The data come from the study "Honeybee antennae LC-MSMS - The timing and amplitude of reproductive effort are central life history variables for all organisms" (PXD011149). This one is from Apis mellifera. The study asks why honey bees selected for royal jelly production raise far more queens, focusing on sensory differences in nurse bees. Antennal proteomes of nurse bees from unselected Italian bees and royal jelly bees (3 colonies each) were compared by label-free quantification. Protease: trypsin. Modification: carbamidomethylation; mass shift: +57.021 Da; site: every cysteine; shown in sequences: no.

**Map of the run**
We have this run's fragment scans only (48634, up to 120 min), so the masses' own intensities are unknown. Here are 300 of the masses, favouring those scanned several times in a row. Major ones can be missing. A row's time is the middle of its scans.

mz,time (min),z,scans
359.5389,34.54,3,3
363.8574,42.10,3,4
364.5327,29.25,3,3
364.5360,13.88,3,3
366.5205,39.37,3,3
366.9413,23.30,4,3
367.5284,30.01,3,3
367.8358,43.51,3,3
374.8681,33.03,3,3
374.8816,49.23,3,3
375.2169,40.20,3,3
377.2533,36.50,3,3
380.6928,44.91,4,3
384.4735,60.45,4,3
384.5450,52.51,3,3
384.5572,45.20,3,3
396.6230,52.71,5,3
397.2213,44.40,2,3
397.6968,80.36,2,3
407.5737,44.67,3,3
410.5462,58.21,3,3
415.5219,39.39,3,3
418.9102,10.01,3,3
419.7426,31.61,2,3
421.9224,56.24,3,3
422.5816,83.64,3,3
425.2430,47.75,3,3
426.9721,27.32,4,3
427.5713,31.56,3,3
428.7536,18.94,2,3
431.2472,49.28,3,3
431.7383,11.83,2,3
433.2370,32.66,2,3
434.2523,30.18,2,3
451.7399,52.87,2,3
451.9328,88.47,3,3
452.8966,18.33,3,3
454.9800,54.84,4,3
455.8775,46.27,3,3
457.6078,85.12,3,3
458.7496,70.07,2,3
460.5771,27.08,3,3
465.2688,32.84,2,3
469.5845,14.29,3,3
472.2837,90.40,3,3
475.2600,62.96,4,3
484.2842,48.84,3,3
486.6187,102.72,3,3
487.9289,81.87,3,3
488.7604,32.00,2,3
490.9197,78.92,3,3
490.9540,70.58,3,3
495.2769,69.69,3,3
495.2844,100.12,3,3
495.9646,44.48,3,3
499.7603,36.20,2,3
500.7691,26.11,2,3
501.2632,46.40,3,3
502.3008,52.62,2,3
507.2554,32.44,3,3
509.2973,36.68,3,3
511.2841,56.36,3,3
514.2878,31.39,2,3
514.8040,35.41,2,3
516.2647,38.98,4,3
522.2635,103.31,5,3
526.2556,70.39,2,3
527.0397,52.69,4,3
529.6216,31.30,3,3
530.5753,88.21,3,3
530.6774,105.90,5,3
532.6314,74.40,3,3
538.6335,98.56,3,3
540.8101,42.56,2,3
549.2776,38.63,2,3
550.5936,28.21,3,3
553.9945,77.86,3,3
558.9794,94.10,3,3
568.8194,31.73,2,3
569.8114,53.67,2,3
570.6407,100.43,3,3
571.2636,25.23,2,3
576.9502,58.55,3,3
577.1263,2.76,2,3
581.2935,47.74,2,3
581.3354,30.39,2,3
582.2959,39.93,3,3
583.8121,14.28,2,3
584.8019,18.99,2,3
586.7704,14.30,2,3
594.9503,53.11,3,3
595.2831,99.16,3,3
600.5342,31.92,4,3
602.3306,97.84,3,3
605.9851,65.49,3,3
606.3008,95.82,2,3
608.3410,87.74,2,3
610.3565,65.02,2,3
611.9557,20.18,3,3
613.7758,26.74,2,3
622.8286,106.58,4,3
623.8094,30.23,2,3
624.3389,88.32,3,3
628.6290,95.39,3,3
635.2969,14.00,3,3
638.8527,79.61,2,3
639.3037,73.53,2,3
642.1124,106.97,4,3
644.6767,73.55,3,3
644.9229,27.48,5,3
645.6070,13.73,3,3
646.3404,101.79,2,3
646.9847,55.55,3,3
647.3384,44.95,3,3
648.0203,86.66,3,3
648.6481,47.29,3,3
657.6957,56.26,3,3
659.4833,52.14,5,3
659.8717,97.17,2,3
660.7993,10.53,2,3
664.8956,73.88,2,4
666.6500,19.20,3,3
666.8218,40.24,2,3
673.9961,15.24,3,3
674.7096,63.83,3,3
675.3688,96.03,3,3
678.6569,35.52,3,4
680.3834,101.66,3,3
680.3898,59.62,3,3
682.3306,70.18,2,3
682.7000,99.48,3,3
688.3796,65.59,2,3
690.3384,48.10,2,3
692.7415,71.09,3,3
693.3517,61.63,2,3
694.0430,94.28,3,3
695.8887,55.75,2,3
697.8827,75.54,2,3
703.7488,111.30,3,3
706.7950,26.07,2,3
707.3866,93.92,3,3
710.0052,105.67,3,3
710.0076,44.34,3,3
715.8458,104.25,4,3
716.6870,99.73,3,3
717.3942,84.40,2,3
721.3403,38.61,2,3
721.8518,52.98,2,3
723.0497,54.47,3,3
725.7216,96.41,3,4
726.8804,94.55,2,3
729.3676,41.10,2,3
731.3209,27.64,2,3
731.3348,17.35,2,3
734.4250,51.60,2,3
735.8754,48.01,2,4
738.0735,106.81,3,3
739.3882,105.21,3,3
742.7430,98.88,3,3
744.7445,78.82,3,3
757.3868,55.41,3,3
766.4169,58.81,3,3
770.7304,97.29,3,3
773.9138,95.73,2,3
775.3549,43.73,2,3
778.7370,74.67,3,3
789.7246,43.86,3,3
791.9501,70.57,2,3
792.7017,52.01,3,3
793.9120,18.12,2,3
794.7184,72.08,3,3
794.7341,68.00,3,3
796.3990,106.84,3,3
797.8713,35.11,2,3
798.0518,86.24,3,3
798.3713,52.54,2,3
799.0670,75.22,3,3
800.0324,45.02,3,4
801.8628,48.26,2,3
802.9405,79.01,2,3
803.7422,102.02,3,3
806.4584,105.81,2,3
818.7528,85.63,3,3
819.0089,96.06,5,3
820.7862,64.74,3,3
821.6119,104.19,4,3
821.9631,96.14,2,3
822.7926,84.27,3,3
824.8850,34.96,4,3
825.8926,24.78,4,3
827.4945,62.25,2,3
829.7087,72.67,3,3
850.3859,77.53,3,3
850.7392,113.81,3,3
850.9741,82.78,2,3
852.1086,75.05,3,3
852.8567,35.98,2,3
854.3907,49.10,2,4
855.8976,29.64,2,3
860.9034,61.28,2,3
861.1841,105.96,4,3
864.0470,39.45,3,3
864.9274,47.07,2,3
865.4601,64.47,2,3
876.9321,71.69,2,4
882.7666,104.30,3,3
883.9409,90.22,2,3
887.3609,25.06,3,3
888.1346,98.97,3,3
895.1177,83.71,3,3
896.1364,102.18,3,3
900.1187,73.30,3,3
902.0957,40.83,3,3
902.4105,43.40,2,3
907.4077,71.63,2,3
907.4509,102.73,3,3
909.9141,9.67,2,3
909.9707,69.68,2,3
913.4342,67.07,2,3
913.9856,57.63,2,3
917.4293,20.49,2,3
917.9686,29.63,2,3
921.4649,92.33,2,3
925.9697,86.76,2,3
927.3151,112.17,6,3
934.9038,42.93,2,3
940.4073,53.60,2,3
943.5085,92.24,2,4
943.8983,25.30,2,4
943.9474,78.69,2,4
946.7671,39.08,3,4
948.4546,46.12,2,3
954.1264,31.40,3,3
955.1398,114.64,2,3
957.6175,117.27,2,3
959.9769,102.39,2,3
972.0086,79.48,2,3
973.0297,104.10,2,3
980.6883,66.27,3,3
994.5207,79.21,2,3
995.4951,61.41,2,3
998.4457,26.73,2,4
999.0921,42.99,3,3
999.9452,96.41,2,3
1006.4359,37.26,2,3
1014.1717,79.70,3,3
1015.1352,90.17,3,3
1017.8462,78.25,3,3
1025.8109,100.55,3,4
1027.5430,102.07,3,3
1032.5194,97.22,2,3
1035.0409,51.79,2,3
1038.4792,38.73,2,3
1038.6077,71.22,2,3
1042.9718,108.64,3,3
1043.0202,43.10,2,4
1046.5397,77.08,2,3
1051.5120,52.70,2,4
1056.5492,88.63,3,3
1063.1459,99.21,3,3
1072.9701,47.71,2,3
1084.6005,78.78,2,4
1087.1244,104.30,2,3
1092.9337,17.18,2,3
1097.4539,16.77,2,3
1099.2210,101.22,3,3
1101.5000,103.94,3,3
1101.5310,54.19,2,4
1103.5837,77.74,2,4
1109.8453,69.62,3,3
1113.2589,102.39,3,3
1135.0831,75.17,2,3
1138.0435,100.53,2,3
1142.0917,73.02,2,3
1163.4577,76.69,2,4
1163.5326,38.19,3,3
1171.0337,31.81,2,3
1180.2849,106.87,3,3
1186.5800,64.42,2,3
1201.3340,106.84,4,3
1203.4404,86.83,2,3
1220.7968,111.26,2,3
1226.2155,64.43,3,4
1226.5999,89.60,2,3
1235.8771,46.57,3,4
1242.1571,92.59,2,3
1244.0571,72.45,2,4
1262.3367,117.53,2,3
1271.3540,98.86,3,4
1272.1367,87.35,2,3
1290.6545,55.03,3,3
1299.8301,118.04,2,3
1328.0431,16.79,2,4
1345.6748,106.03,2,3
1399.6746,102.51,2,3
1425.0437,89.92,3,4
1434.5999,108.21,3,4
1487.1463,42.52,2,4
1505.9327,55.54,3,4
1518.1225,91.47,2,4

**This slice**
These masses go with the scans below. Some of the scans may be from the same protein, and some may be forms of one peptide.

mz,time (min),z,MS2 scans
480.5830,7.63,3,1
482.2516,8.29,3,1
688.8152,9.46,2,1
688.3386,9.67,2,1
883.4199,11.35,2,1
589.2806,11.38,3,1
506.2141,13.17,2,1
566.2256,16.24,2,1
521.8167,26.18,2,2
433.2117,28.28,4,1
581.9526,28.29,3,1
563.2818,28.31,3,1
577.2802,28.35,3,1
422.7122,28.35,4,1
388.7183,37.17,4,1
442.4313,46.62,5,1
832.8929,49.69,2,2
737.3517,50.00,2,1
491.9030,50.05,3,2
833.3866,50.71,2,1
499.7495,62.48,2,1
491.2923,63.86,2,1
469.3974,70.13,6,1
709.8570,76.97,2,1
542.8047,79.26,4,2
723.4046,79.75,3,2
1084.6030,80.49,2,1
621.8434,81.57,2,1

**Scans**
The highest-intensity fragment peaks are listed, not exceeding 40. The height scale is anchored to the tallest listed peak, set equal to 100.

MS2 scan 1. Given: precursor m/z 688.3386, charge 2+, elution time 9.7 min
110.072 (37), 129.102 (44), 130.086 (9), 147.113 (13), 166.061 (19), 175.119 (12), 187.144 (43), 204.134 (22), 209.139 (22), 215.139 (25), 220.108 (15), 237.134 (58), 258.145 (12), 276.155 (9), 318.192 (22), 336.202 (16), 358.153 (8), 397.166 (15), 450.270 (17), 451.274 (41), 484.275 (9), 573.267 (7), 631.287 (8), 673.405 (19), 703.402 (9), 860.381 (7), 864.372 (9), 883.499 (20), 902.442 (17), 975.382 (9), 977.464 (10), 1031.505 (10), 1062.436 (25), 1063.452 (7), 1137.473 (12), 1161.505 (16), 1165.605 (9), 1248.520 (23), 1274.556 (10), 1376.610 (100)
Annotation: {"147.113": "y1 +K", "276.155": "y2 +E", "902.442": "y8", "1031.505": "y9 +E", "129.102": "y1-H2O", "130.086": "y1-NH3", "258.145": "y2-H2O"}
Top candidate: [Acetyl]-SSKENNEVAVEK (prob. 0.90)
Source protein: Acidic leucine-rich nuclear phosphoprotein 32 family member B (551774, A0A7M7R8Y4)

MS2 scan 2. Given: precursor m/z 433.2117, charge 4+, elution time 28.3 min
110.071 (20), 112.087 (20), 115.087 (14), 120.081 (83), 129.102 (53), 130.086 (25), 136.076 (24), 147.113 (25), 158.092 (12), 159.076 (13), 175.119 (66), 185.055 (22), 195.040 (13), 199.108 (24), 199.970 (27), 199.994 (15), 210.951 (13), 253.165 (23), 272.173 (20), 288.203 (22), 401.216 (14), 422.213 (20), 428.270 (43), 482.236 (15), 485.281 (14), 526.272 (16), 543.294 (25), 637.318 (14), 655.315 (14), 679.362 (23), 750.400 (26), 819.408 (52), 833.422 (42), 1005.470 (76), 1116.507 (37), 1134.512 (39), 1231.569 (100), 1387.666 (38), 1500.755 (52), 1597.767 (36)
Annotation: {"175.119": "y1 +R", "272.173": "y2 +P", "428.270": "y3 +R", "543.294": "y4 +D", "819.408": "y6 +FE", "1005.470": "y8 +GE", "1134.512": "y9 +E", "1231.569": "y10 +P", "1387.666": "y11 +R", "1500.755": "y12 +L", "158.092": "y1-NH3", "526.272": "y4-NH3", "655.315": "y5-NH3", "1116.507": "y9-H2O", "1597.767": "y13-NH3", "482.236": "b4-NH3", "112.087": "R-NH3 immonium", "120.081": "F immonium"}
Top candidate: DNLRPEGEFEDRPR (prob. 0.85) or DNLRPEGDFERPER (prob. 0.10)
Another sequence also explains some of the peaks.
Source protein: Titin isoform X1 (LOC408677, A0A7M7GXZ5)

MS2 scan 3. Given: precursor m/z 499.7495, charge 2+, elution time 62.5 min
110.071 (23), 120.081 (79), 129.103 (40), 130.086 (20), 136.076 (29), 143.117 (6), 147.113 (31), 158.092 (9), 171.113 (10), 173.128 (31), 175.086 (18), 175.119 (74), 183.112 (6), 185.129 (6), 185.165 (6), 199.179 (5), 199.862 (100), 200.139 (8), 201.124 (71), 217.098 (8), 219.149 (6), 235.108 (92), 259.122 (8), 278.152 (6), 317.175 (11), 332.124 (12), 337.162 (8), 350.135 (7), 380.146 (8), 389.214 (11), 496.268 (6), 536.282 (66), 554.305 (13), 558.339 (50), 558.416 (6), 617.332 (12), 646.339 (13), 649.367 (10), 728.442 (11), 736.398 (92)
Annotation: {"175.119": "y1 +R", "389.214": "y3 +VD", "536.282": "y4 +F", "649.367": "y5 +L", "736.398": "y6 +S", "350.135": "b3 +DFS", "158.092": "y1-NH3", "332.124": "b3-H2O", "235.108": "a2", "173.128": "internal SL-CO", "183.112": "internal SL-H2O", "201.124": "internal SL", "120.081": "F immonium"}
Top candidate: DFSLFVDR (prob. 0.50) or DFSIFVDR (prob. 0.50)
I/L variants: identical fragment masses.
Source protein: Probable cytochrome P450 6a14 (LOC726690, A0A7M7MT18)

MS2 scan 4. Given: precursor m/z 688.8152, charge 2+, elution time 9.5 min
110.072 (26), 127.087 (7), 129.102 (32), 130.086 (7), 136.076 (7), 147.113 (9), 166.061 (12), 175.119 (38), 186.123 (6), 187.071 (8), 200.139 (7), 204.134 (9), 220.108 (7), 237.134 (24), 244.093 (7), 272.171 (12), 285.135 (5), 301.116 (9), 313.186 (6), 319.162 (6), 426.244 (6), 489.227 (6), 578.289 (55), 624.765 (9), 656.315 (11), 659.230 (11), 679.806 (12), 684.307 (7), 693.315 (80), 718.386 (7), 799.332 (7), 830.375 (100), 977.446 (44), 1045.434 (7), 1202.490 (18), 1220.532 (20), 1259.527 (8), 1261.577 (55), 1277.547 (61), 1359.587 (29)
Annotation: {"175.119": "y1 +R", "578.289": "y5", "693.315": "y6 +D", "830.375": "y7 +H", "977.446": "y8 +F", "489.227": "y8(2+)", "1220.532": "y11 +GGE", "1277.547": "y12 +G", "684.307": "b7", "799.332": "b8 +D", "1202.490": "b12", "1259.527": "y12-H2O", "129.102": "a2", "186.123": "a3", "656.315": "a7", "679.806": "prec-H2O(2+)", "187.071": "internal GE", "244.093": "internal GGE", "285.135": "internal FH", "301.116": "internal GGGE", "110.072": "H immonium"}
Top candidate: VGGGEFHDSTSQR (prob. 0.99)
Source protein: Titin isoform X1 (LOC408677, A0A7M7GXZ5)

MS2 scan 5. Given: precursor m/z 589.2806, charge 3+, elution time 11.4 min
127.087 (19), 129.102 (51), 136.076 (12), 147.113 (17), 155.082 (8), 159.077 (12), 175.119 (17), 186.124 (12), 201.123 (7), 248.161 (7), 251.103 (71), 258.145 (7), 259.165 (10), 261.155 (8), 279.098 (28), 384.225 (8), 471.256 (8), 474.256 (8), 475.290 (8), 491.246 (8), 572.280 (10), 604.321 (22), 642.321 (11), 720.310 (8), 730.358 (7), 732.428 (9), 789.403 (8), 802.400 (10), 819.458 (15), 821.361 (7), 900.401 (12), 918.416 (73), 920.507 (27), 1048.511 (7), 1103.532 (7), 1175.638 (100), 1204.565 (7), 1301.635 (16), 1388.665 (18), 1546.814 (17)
Annotation: {"147.113": "y1 +K", "491.246": "y5", "821.361": "y9", "918.416": "y10 +P", "1301.635": "y14", "1388.665": "y15 +S", "279.098": "b2 +DY", "1103.532": "b11", "129.102": "y1-H2O", "201.123": "y2-NH3", "900.401": "y10-H2O", "642.321": "y14-H2O(2+)", "251.103": "a2", "186.124": "internal GK", "384.225": "internal PTGK", "136.076": "Y immonium"}
Top candidate: DYVSPTGKPTGGDEGSAK (prob. 0.99)
Source protein: Titin isoform X1 (LOC408677, A0A7M7GXZ5)
Looks chimeric with: SAVTSGTVVQTK (2+, m/z 589.32): b2 159.077, y2 248.161, b3 258.145, y4 475.290, y7 732.428, y8 819.458, y9 920.507

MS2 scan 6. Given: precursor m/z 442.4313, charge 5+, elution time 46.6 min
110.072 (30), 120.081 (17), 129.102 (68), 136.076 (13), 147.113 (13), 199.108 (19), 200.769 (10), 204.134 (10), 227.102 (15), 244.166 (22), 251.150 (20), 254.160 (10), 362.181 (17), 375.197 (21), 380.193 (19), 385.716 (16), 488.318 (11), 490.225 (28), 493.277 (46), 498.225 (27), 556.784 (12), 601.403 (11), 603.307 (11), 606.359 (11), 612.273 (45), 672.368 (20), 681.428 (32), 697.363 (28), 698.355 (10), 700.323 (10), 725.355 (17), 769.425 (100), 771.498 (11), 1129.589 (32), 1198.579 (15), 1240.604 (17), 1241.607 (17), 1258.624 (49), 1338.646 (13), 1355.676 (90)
Annotation: {"681.428": "y5", "1129.589": "y9", "1258.624": "y10 +E", "1355.676": "y11 +P", "254.160": "b2 +RP", "498.225": "b4 +ED", "612.273": "b5 +N", "725.355": "b6 +L", "556.784": "y9-NH3(2+)", "1240.604": "y10-H2O", "1241.607": "y10-NH3", "1338.646": "y11-NH3", "697.363": "a6", "120.081": "F immonium"}
Top candidate: RPEDNLKPEGEFDRPRPR (prob. 0.90)
Source protein: Titin isoform X1 (LOC408677, A0A7M7GXZ5)
Looks chimeric with: HLELLNLDGNGK (3+, m/z 441.57): y1 147.113, y2 204.134, b2 251.150, y4 375.197, b3 380.193, y5 490.225, b4 493.277, y6 603.307, b5 606.359

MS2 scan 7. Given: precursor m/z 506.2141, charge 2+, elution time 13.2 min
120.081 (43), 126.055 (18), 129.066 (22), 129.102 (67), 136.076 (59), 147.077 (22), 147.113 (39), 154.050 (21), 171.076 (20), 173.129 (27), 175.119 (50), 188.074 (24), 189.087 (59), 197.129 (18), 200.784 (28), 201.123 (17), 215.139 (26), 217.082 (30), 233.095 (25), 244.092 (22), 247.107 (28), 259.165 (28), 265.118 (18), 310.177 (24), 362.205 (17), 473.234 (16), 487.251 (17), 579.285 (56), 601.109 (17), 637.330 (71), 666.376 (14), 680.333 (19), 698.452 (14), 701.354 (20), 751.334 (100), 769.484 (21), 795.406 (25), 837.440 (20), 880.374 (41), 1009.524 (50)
Annotation: {"175.119": "y1 +R", "579.285": "y5", "751.334": "y7 +GD", "880.374": "y8 +E", "233.095": "a2", "120.081": "F immonium"}
Top candidate: MEGDFAGER (prob. 0.99)
Source protein: Titin isoform X1 (LOC408677, A0A7M7GXZ5)

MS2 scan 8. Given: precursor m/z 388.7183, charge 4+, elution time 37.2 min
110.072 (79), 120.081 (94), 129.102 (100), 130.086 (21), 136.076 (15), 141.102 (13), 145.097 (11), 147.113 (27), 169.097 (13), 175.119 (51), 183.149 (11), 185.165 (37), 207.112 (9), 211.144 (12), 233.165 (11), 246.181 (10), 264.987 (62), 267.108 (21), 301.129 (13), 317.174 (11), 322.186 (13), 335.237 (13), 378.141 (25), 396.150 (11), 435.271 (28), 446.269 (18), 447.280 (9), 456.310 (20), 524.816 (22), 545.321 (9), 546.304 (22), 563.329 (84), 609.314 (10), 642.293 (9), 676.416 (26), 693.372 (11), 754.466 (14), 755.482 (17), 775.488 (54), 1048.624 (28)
Annotation: {"147.113": "y1 +K", "246.181": "y2 +V", "267.108": "b2 +HE", "396.150": "b3 +E", "129.102": "y1-H2O", "130.086": "y1-NH3", "378.141": "b3-H2O", "110.072": "H immonium", "120.081": "F immonium"}
Top candidate: HEEFKPAEKPIVK (prob. 0.90)
Source protein: Titin isoform X1 (LOC408677, A0A7M7GXZ5)

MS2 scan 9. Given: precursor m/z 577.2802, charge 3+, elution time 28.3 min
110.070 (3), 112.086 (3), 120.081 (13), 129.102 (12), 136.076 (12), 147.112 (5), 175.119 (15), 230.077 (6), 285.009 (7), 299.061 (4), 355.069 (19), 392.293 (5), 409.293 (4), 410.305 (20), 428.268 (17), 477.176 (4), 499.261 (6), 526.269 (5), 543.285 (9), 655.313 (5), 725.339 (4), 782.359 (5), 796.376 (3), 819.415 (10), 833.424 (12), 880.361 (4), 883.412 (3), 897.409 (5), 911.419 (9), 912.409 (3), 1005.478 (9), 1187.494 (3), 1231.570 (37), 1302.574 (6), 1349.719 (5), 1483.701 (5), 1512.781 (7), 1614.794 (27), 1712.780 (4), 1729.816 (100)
The same neutral mass as scan 2, at another charge and at about the same time. Shared peaks include scan 2's y1, y3, y6, y8 and y10.
Annotation: {"175.119": "y1 +R", "428.268": "y3 +RP", "819.415": "y6 +FED", "1005.478": "y8 +GE", "1231.570": "y10 +PE", "1614.794": "y13 +NLR", "230.077": "b2 +DN", "499.261": "b4 +LR", "911.419": "b8", "1302.574": "b11 +FED", "526.269": "y4-NH3", "655.313": "y5-NH3", "1729.816": "prec", "112.086": "R-NH3 immonium", "120.081": "F immonium"}
Top candidate: DNLRPEGEFEDRPR (prob. 0.98)
Source protein: Titin isoform X1 (LOC408677, A0A7M7GXZ5)

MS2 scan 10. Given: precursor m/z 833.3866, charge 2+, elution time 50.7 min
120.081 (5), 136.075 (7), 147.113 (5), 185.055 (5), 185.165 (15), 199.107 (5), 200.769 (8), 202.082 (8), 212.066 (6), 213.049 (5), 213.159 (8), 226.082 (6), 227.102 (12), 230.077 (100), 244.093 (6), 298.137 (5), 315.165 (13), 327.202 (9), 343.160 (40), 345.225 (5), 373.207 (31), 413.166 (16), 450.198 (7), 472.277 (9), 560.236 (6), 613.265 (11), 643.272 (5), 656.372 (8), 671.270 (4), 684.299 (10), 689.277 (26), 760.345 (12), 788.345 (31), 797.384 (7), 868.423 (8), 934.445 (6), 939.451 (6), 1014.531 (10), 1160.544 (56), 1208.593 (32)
Annotation: {"147.113": "y1 +K", "373.207": "y3 +PE", "472.277": "y4 +V", "934.445": "y8", "1160.544": "y10 +PE", "230.077": "b2 +DN", "343.160": "b3 +L", "212.066": "b2-H2O", "213.049": "b2-NH3", "202.082": "a2", "315.165": "a3", "199.107": "internal PE-CO", "227.102": "internal PE", "413.166": "internal PEGE", "560.236": "internal PEGEF", "689.277": "internal PEGEFE", "120.081": "F immonium", "136.075": "Y immonium"}
Top candidate: DNLYPEGEFEVPEK (prob. 0.99)
Source protein: Titin isoform X1 (LOC408677, A0A7M7GXZ5)

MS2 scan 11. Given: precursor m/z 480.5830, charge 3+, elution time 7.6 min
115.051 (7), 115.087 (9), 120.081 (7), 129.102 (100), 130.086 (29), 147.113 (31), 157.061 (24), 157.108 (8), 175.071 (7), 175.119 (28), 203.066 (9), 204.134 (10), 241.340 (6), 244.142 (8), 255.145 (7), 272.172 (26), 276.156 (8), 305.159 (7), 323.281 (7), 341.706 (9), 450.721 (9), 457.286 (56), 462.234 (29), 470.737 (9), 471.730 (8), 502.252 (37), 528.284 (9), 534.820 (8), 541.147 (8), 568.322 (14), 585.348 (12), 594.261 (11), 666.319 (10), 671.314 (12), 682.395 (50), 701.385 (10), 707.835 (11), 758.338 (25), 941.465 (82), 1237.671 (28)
Annotation: {"175.119": "y1 +R", "272.172": "y2 +P", "457.286": "y4 +GK", "585.348": "y5 +Q", "682.395": "y6 +P", "341.706": "y6(2+)", "1237.671": "y11", "203.066": "b2 +SD", "671.314": "b6", "758.338": "b7 +S", "157.108": "y1-H2O", "255.145": "y2-NH3", "568.322": "y5-NH3", "175.071": "a2"}
Top candidate: SDSRPQSPQGKPR (prob. 0.99)
Source protein: Titin isoform X1 (LOC408677, A0A7M7GXZ5)

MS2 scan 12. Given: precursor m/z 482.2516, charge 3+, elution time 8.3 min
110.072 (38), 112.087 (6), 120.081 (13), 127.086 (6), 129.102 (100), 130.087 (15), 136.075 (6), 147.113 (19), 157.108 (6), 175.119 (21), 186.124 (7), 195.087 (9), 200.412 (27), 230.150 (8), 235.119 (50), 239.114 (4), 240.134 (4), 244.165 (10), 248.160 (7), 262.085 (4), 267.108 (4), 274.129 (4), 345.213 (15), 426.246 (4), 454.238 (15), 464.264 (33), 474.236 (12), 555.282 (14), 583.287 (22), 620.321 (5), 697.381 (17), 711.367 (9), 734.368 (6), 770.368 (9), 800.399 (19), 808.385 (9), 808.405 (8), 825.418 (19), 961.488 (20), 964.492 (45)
Annotation: {"147.113": "y1 +K", "620.321": "y5", "734.368": "y6 +N", "454.238": "b4", "583.287": "b5 +E", "711.367": "b6 +K", "825.418": "b7 +N", "129.102": "y1-H2O", "130.087": "y1-NH3", "808.405": "b7-NH3", "426.246": "a4", "555.282": "a5", "112.087": "R-NH3 immonium"}
Top candidate: RPAEEKNDETKK (prob. 0.90)
Source protein: Acidic leucine-rich nuclear phosphoprotein 32 family member B (551774, A0A7M7R8Y4)

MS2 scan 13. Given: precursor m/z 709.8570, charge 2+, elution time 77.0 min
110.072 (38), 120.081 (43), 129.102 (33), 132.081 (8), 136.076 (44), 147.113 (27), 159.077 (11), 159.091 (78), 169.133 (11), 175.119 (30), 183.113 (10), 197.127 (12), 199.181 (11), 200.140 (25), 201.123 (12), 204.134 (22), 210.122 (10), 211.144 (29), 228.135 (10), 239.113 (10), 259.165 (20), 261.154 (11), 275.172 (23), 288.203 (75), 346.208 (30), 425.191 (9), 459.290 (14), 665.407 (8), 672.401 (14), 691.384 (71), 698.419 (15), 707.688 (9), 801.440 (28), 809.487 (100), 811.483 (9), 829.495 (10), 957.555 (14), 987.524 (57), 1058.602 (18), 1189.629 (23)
Annotation: {"147.113": "y1 +K", "204.134": "y2 +G", "275.172": "y3 +A", "346.208": "y4 +A", "459.290": "y5 +I", "672.401": "y7 +NV", "801.440": "y8 +E", "987.524": "y9 +W", "159.077": "b2 +SA", "129.102": "y1-H2O", "159.091": "W immonium"}
Top candidate: SASWWENVIAAGK (prob. 0.99)
Source protein: beta-glucosidase (LOC411978, A0A7M7L4T5)

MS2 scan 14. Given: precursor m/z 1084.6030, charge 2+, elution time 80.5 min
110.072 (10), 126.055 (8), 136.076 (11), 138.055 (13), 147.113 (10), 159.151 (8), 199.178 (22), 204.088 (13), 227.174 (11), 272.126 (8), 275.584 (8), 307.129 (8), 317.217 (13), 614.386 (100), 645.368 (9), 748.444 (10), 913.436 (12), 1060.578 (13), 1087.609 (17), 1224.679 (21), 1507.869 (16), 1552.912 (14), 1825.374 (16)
Annotation: {"147.113": "y1 +K", "317.217": "y3 +GI", "614.386": "y6 +PSL", "1087.609": "y10", "1224.679": "y11 +H", "227.174": "b2 +LI", "199.178": "a2", "110.072": "H immonium"}
Top candidate: LITTSTDVIHSWTVPSLGIK (prob. 0.90)
Source protein: Cytochrome c oxidase subunit 2 (COX2, A0A0S2LT58)

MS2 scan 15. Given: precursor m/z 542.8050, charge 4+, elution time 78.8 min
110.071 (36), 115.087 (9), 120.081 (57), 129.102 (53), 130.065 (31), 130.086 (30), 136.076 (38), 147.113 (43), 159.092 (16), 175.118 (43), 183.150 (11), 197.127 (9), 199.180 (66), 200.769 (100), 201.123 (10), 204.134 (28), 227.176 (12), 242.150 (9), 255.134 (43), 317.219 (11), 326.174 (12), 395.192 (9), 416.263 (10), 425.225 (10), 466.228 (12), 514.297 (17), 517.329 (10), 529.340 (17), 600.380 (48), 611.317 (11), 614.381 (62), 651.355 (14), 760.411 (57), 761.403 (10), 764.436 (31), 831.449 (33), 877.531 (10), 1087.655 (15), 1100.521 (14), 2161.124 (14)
Same neutral mass as scan 14, in a different charge state, but 2 min earlier. Recurring here: that scan's b2, y1, y3 and y6.
Annotation: {"147.113": "y1 +K", "317.219": "y3 +GI", "517.329": "y5 +SL", "614.381": "y6 +P", "227.176": "b2 +LI", "831.449": "b8", "129.102": "y1-H2O", "130.086": "y1-NH3", "199.180": "a2", "110.071": "H immonium", "159.092": "W immonium"}
Top candidate: LITTSTDVIHSWTVPSLGIK (prob. 0.90)
Source protein: Cytochrome c oxidase subunit 2 (COX2, A0A0S2LT58)

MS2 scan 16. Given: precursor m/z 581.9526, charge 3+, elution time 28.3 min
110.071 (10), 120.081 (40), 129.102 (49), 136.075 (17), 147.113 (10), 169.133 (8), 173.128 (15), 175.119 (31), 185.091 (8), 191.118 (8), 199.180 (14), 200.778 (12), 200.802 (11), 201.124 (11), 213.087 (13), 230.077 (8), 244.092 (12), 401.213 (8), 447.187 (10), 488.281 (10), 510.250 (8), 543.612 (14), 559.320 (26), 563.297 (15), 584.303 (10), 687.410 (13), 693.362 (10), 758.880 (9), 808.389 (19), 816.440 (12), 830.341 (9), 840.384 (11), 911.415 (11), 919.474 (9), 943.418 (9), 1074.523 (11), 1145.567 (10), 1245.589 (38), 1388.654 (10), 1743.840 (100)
Annotation: {"175.119": "y1 +R", "401.213": "y3 +PE", "510.250": "y8(2+)", "1245.589": "y10 +PE", "543.612": "y13(3+) +NLR", "230.077": "b2 +DN", "911.415": "b8", "1743.840": "prec", "120.081": "F immonium"}
Top candidate: DNLRPEGEFERPER (prob. 0.90)
Source protein: Titin isoform X1 (LOC408677, A0A7M7GXZ5)

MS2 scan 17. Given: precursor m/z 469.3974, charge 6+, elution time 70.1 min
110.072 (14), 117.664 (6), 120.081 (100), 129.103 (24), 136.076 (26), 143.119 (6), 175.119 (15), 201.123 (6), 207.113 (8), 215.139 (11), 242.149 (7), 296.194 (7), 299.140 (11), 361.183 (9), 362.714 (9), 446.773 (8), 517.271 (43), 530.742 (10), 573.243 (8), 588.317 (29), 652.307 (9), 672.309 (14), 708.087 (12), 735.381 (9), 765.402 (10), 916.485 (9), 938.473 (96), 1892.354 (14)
Annotation: none
Top candidate: none found

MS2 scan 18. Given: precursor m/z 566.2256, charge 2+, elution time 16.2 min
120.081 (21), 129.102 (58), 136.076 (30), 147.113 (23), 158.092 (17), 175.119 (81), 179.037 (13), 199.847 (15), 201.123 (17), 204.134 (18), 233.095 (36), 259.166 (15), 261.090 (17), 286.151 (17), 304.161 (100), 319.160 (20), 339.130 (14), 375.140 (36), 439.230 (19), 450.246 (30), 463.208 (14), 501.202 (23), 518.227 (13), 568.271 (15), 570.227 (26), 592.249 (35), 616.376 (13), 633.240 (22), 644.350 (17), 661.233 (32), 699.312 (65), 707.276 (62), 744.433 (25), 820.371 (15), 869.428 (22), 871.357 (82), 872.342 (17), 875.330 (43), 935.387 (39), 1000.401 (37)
Annotation: {"175.119": "y1 +R", "439.230": "y3 +TY", "568.271": "y4 +E", "699.312": "y5 +M", "871.357": "y7 +GD", "1000.401": "y8 +E", "261.090": "b2 +ME", "158.092": "y1-NH3", "233.095": "a2", "136.076": "Y immonium"}
Top candidate: MEGDMETYR (prob. 0.99)
Source protein: Titin isoform X1 (LOC408677, A0A7M7GXZ5)
Looks chimeric with: DRDNCVDIDECQR (3+, m/z 565.57): y3 463.208, b4 501.202, y4 592.249, b5 661.233, y5 707.276, b7 875.330, y7 935.387

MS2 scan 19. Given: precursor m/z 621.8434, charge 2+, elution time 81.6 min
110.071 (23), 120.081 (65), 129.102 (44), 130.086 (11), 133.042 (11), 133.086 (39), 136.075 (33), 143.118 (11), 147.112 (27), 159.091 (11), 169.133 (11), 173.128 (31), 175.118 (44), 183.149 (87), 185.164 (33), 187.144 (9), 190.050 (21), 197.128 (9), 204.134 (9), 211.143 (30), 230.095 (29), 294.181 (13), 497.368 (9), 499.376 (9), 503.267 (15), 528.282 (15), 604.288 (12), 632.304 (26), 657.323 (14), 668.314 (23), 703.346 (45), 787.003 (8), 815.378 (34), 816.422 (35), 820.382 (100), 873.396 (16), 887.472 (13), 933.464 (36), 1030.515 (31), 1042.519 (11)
Annotation: {"147.112": "y1 +K", "294.181": "y2 +F", "528.282": "y4 +SF", "657.323": "y5 +E", "820.382": "y6 +Y", "933.464": "y7 +I", "1030.515": "y8 +P", "129.102": "y1-H2O", "130.086": "y1-NH3", "185.164": "a2", "120.081": "F immonium", "136.075": "Y immonium"}
Top candidate: LVPIYESFFK (prob. 0.99)
Source protein: Armadillo-like helical domain-containing protein 3 isoform X1 (LOC409440, A0A7M7R3N5)

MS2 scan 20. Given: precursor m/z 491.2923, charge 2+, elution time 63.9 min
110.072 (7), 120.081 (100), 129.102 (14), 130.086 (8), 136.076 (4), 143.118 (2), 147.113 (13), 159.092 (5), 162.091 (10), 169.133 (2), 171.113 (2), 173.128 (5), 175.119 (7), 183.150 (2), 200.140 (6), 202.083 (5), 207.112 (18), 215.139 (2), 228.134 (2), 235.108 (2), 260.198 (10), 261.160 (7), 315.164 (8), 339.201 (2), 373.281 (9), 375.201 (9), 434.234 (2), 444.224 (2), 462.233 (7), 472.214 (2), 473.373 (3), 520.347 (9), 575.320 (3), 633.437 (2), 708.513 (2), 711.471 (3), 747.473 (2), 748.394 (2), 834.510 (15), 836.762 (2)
Annotation: {"147.113": "y1 +K", "260.198": "y2 +L", "373.281": "y3 +L", "520.347": "y4 +F", "633.437": "y5 +L", "747.473": "y6 +N", "834.510": "y7 +S", "235.108": "b2 +FS", "462.233": "b4 +NL", "129.102": "y1-H2O", "130.086": "y1-NH3", "444.224": "b4-H2O", "207.112": "a2", "200.140": "internal NL-CO", "202.083": "internal SN", "228.134": "internal NL", "261.160": "internal LF", "315.164": "internal SNL", "375.201": "internal NLF", "120.081": "F immonium"}
Top candidate: FSNLFLLK (prob. 0.99)
Source protein: Cytochrome c oxidase subunit 2 (COX2, A0A0S2LT58)

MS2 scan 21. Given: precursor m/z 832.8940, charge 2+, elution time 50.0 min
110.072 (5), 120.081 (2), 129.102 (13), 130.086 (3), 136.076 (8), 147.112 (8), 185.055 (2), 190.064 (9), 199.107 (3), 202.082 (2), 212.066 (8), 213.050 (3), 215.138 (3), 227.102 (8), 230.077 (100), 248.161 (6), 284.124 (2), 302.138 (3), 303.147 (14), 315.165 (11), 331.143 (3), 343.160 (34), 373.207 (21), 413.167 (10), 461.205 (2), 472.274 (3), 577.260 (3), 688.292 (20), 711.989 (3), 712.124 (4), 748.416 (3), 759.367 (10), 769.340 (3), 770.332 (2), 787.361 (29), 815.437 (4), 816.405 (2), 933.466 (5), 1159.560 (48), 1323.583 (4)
Annotation: {"147.112": "y1 +K", "373.207": "y3 +PE", "472.274": "y4 +V", "933.466": "y8", "1159.560": "y10 +PE", "230.077": "b2 +DN", "343.160": "b3 +L", "129.102": "y1-H2O", "130.086": "y1-NH3", "212.066": "b2-H2O", "213.050": "b2-NH3", "202.082": "a2", "315.165": "a3", "199.107": "internal PE-CO", "227.102": "internal PE", "284.124": "internal PEG", "413.167": "internal PEGE", "688.292": "internal PEGEFQ", "120.081": "F immonium", "136.076": "Y immonium"}
Top candidate: DNLYPEGEFQVPEK (prob. 0.99)
Source protein: Titin isoform X1 (LOC408677, A0A7M7GXZ5)

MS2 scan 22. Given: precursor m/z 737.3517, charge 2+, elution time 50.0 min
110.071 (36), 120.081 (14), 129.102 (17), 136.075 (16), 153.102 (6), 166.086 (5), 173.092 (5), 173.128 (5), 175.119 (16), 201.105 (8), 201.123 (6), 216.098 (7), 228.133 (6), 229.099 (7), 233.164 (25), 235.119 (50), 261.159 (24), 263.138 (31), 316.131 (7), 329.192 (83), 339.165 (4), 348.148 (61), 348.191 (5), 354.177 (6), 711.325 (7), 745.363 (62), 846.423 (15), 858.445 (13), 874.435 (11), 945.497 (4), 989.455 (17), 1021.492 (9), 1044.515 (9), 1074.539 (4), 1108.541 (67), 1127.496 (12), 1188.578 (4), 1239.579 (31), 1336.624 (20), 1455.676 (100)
Annotation: {"175.119": "y1 +R", "329.192": "y3 +GP", "745.363": "y7", "858.445": "y8 +L", "1108.541": "y10 +SY", "1239.579": "y11 +M", "1336.624": "y12 +P", "235.119": "b2 +HP", "348.148": "b3-H2O", "711.325": "b6-H2O", "1127.496": "b10-H2O", "201.105": "internal PM-CO", "229.099": "internal PM", "316.131": "internal PMS", "110.071": "H immonium", "120.081": "F immonium", "136.075": "Y immonium"}
Top candidate: HPMSYLPFGDGPR (prob. 0.99)
Source protein: Probable cytochrome P450 6a14 (LOC726690, A0A7M7MT18)

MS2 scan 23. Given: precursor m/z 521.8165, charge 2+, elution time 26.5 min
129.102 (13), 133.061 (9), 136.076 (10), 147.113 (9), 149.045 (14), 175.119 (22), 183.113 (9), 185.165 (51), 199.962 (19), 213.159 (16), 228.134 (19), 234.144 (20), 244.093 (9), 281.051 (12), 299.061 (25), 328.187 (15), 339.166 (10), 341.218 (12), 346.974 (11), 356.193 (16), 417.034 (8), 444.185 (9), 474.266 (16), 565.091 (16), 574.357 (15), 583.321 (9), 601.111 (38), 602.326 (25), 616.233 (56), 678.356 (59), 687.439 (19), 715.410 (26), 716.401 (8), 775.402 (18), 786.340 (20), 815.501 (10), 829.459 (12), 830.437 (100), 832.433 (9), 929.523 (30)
Annotation: {"147.113": "y1 +K", "234.144": "y2 +S", "574.357": "y5 +NLI", "687.439": "y6 +L", "815.501": "y7 +Q", "228.134": "b2 +IN", "356.193": "b3 +Q", "583.321": "b5 +LN", "129.102": "y1-H2O", "339.166": "b3-NH3"}
Top candidate: INQLNLISK (prob. 0.99)
Source protein: Cytochrome c oxidase subunit 2 (COX2, A0A0S2LT58)
Looks chimeric with: LVDLQVAER (2+, m/z 521.80): y1 175.119, b2 213.159, b3 328.187, y4 474.266, y5 602.326, y6 715.410, y7 830.437

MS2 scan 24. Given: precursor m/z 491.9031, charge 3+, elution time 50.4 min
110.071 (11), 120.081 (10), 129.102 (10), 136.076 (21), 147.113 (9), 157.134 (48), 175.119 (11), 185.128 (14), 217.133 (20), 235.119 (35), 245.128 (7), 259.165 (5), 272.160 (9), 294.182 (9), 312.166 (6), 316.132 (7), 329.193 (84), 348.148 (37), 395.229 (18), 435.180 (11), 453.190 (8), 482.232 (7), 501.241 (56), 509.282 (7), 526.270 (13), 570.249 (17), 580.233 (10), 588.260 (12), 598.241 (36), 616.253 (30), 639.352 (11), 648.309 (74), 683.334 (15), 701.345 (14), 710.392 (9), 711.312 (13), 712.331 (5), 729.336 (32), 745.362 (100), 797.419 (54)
Same neutral mass as scan 22, in a different charge state and at about the same time. Recurring here: scan 22's b2, y1, y3 and y7.
Annotation: {"175.119": "y1 +R", "329.193": "y3 +GP", "501.241": "y5 +GD", "648.309": "y6 +F", "745.362": "y7 +P", "235.119": "b2 +HP", "453.190": "b4 +MS", "616.253": "b5 +Y", "729.336": "b6 +L", "312.166": "y3-NH3", "348.148": "b3-H2O", "435.180": "b4-H2O", "598.241": "b5-H2O", "588.260": "a5", "701.345": "a6", "217.133": "internal PF-CO", "245.128": "internal PF", "316.132": "internal PMS", "110.071": "H immonium", "120.081": "F immonium", "136.076": "Y immonium"}
Top candidate: HPMSYLPFGDGPR (prob. 0.99)
Source protein: Probable cytochrome P450 6a14 (LOC726690, A0A7M7MT18)

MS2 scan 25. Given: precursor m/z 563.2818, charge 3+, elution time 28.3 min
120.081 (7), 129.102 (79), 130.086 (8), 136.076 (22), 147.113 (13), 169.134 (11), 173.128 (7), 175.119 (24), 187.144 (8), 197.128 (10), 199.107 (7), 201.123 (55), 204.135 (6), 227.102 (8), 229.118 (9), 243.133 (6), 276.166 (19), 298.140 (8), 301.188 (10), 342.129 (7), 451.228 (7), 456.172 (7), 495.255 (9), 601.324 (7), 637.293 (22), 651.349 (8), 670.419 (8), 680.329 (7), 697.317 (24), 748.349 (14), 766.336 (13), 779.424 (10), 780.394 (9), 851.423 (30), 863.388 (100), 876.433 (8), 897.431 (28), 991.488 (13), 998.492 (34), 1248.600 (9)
Annotation: {"175.119": "y1 +R", "451.228": "y3 +FE", "637.293": "y5 +GE", "766.336": "y6 +E", "863.388": "y7 +P", "991.488": "y8 +K", "227.102": "b4-NH3(2+)", "680.329": "b6-NH3", "748.349": "b13-H2O(2+)", "342.129": "internal PED", "456.172": "internal PEDN", "120.081": "F immonium"}
Top candidate: KPEDNLKPEGEFER (prob. 0.90)
Source protein: Titin isoform X1 (LOC408677, A0A7M7GXZ5)

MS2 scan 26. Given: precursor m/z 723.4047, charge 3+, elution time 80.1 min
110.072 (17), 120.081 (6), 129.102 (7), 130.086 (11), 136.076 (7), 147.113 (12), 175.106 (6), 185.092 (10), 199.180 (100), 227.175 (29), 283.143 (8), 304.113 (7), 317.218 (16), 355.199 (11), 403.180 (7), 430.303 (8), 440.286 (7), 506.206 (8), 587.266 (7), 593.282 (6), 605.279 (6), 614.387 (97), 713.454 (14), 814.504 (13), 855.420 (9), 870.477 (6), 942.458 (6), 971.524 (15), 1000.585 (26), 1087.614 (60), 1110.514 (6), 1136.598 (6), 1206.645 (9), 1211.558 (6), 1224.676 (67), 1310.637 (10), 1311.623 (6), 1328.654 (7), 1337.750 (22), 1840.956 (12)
Same neutral mass as scan 14, in a different charge state and at about the same time. The peaks in common include that scan's b2, y1, y3, y6, y10 and y11.
Annotation: {"147.113": "y1 +K", "317.218": "y3 +GI", "430.303": "y4 +L", "614.387": "y6 +PS", "713.454": "y7 +V", "814.504": "y8 +T", "1000.585": "y9 +W", "1087.614": "y10 +S", "1224.676": "y11 +H", "1337.750": "y12 +I", "870.477": "y16(2+)", "971.524": "y18(2+) +TT", "227.175": "b2 +LI", "129.102": "y1-H2O", "130.086": "y1-NH3", "199.180": "a2", "185.092": "internal PS", "304.113": "internal STD", "355.199": "internal PSLG", "403.180": "internal STDV", "110.072": "H immonium"}
Top candidate: LITTSTDVIHSWTVPSLGIK (prob. 0.99)
Source protein: Cytochrome c oxidase subunit 2 (COX2, A0A0S2LT58)

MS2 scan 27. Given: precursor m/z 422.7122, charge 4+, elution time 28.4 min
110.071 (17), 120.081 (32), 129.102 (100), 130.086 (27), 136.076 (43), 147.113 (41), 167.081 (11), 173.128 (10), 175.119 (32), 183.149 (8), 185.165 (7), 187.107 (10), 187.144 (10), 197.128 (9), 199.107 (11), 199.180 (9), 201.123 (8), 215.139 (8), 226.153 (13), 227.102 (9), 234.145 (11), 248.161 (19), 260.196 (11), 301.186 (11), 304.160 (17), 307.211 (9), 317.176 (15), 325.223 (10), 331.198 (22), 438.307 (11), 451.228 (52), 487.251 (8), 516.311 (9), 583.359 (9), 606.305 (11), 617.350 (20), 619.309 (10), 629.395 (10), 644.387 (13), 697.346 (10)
Annotation: {"175.119": "y1 +R", "304.160": "y2 +E", "451.228": "y3 +F", "226.153": "b2 +KP", "697.346": "b6", "619.309": "b11(2+)", "227.102": "b4-NH3(2+)", "120.081": "F immonium"}
Top candidate: KPEDNLKPEGEFER (prob. 0.90)
Source protein: Titin isoform X1 (LOC408677, A0A7M7GXZ5)

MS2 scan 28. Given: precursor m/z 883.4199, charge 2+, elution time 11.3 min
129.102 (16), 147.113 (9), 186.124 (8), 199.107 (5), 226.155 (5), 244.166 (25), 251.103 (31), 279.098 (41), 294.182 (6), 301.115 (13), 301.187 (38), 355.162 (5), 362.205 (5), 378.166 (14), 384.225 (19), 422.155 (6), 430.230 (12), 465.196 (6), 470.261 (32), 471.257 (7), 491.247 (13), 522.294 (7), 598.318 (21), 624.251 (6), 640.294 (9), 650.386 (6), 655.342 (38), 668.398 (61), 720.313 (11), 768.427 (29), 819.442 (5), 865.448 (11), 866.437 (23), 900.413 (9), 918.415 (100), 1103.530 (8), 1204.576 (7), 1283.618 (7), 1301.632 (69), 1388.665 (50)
The same neutral mass as scan 5, in a different charge state and at about the same time. The peaks in common include that scan's b2, b11, y1, y5, y10, y14 and y15.
Annotation: {"147.113": "y1 +K", "362.205": "y4 +GSA", "491.247": "y5 +E", "918.415": "y10", "1204.576": "y13 +TGK", "1301.632": "y14 +P", "1388.665": "y15 +S", "279.098": "b2 +DY", "378.166": "b3 +V", "465.196": "b4 +S", "720.313": "b7 +PTG", "1103.530": "b11", "129.102": "y1-H2O", "900.413": "y10-H2O", "1283.618": "y14-H2O", "251.103": "a2", "186.124": "internal GK", "199.107": "internal PT", "226.155": "internal KP", "384.225": "internal PTGK"}
Top candidate: DYVSPTGKPTGGDEGSAK (prob. 0.99)
Source protein: Titin isoform X1 (LOC408677, A0A7M7GXZ5)

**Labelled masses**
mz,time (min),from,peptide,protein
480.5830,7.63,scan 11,SDSRPQSPQGKPR,Titin isoform X1 (A0A7M7GXZ5)
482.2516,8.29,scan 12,RPAEEKNDETKK,Acidic leucine-rich nuclear phosphoprotein 32 family member B (A0A7M7R8Y4)
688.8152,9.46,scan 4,VGGGEFHDSTSQR,Titin isoform X1 (A0A7M7GXZ5)
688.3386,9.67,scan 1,[Acetyl]-SSKENNEVAVEK,Acidic leucine-rich nuclear phosphoprotein 32 family member B (A0A7M7R8Y4)
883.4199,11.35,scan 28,DYVSPTGKPTGGDEGSAK,Titin isoform X1 (A0A7M7GXZ5)
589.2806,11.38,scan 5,DYVSPTGKPTGGDEGSAK,Titin isoform X1 (A0A7M7GXZ5)
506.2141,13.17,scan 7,MEGDFAGER,Titin isoform X1 (A0A7M7GXZ5)
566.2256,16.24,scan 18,MEGDMETYR,Titin isoform X1 (A0A7M7GXZ5)
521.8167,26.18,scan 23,INQLNLISK,COX2
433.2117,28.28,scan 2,DNLRPEGEFEDRPR,Titin isoform X1 (A0A7M7GXZ5)
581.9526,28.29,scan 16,DNLRPEGEFERPER,Titin isoform X1 (A0A7M7GXZ5)
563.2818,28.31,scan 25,KPEDNLKPEGEFER,Titin isoform X1 (A0A7M7GXZ5)
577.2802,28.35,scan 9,DNLRPEGEFEDRPR,Titin isoform X1 (A0A7M7GXZ5)
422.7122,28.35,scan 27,KPEDNLKPEGEFER,Titin isoform X1 (A0A7M7GXZ5)
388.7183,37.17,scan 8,HEEFKPAEKPIVK,Titin isoform X1 (A0A7M7GXZ5)
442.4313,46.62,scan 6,RPEDNLKPEGEFDRPRPR,Titin isoform X1 (A0A7M7GXZ5)
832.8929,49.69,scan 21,DNLYPEGEFQVPEK,Titin isoform X1 (A0A7M7GXZ5)
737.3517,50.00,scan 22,HPMSYLPFGDGPR,Probable cytochrome P450 6a14 (A0A7M7MT18)
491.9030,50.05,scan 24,HPMSYLPFGDGPR,Probable cytochrome P450 6a14 (A0A7M7MT18)
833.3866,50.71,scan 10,DNLYPEGEFEVPEK,Titin isoform X1 (A0A7M7GXZ5)
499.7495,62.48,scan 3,DFSLFVDR (I or L uncertain),Probable cytochrome P450 6a14 (A0A7M7MT18)
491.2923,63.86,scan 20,FSNLFLLK,COX2
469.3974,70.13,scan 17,no label,-
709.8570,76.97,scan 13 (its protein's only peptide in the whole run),SASWWENVIAAGK,beta-glucosidase (A0A7M7L4T5) (rests on one peptide)
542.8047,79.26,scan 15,LITTSTDVIHSWTVPSLGIK,COX2
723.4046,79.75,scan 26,LITTSTDVIHSWTVPSLGIK,COX2
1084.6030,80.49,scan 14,LITTSTDVIHSWTVPSLGIK,COX2
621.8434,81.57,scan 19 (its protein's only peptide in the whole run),LVPIYESFFK,Armadillo-like helical domain-containing protein 3 isoform X1 (A0A7M7R3N5) (rests on one peptide)

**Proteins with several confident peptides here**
- Scans 1 and 12: 2 peptides of Acidic leucine-rich nuclear phosphoprotein 32 family member B (551774, A0A7M7R8Y4). These scans cover residues 2-13 and 33-44 of its 116 residues.
- Scans 2, 4, 5, 6, 7, 8, 9, 10, 11, 16, 18, 21, 25, 27 and 28: 12 peptides of Titin isoform X1 (LOC408677, A0A7M7GXZ5). These scans cover residues 940-970, 1069-1077, 2084-2097, 2576-2584, 2699-2712, 2757-2770, 2857-2869, 2873-2886, 3336-3353, 3584-3597 and 4038-4050 of its 4479 residues.
- Scans 3, 22 and 24: 2 peptides of Probable cytochrome P450 6a14 (LOC726690, A0A7M7MT18). These scans cover residues 97-104 and 429-441 of its 498 residues.
- Scans 14, 15, 20, 23 and 26: 3 peptides of Cytochrome c oxidase subunit 2 (COX2, A0A0S2LT58). These scans cover residues 50-57, 150-169 and 177-185 of its 225 residues.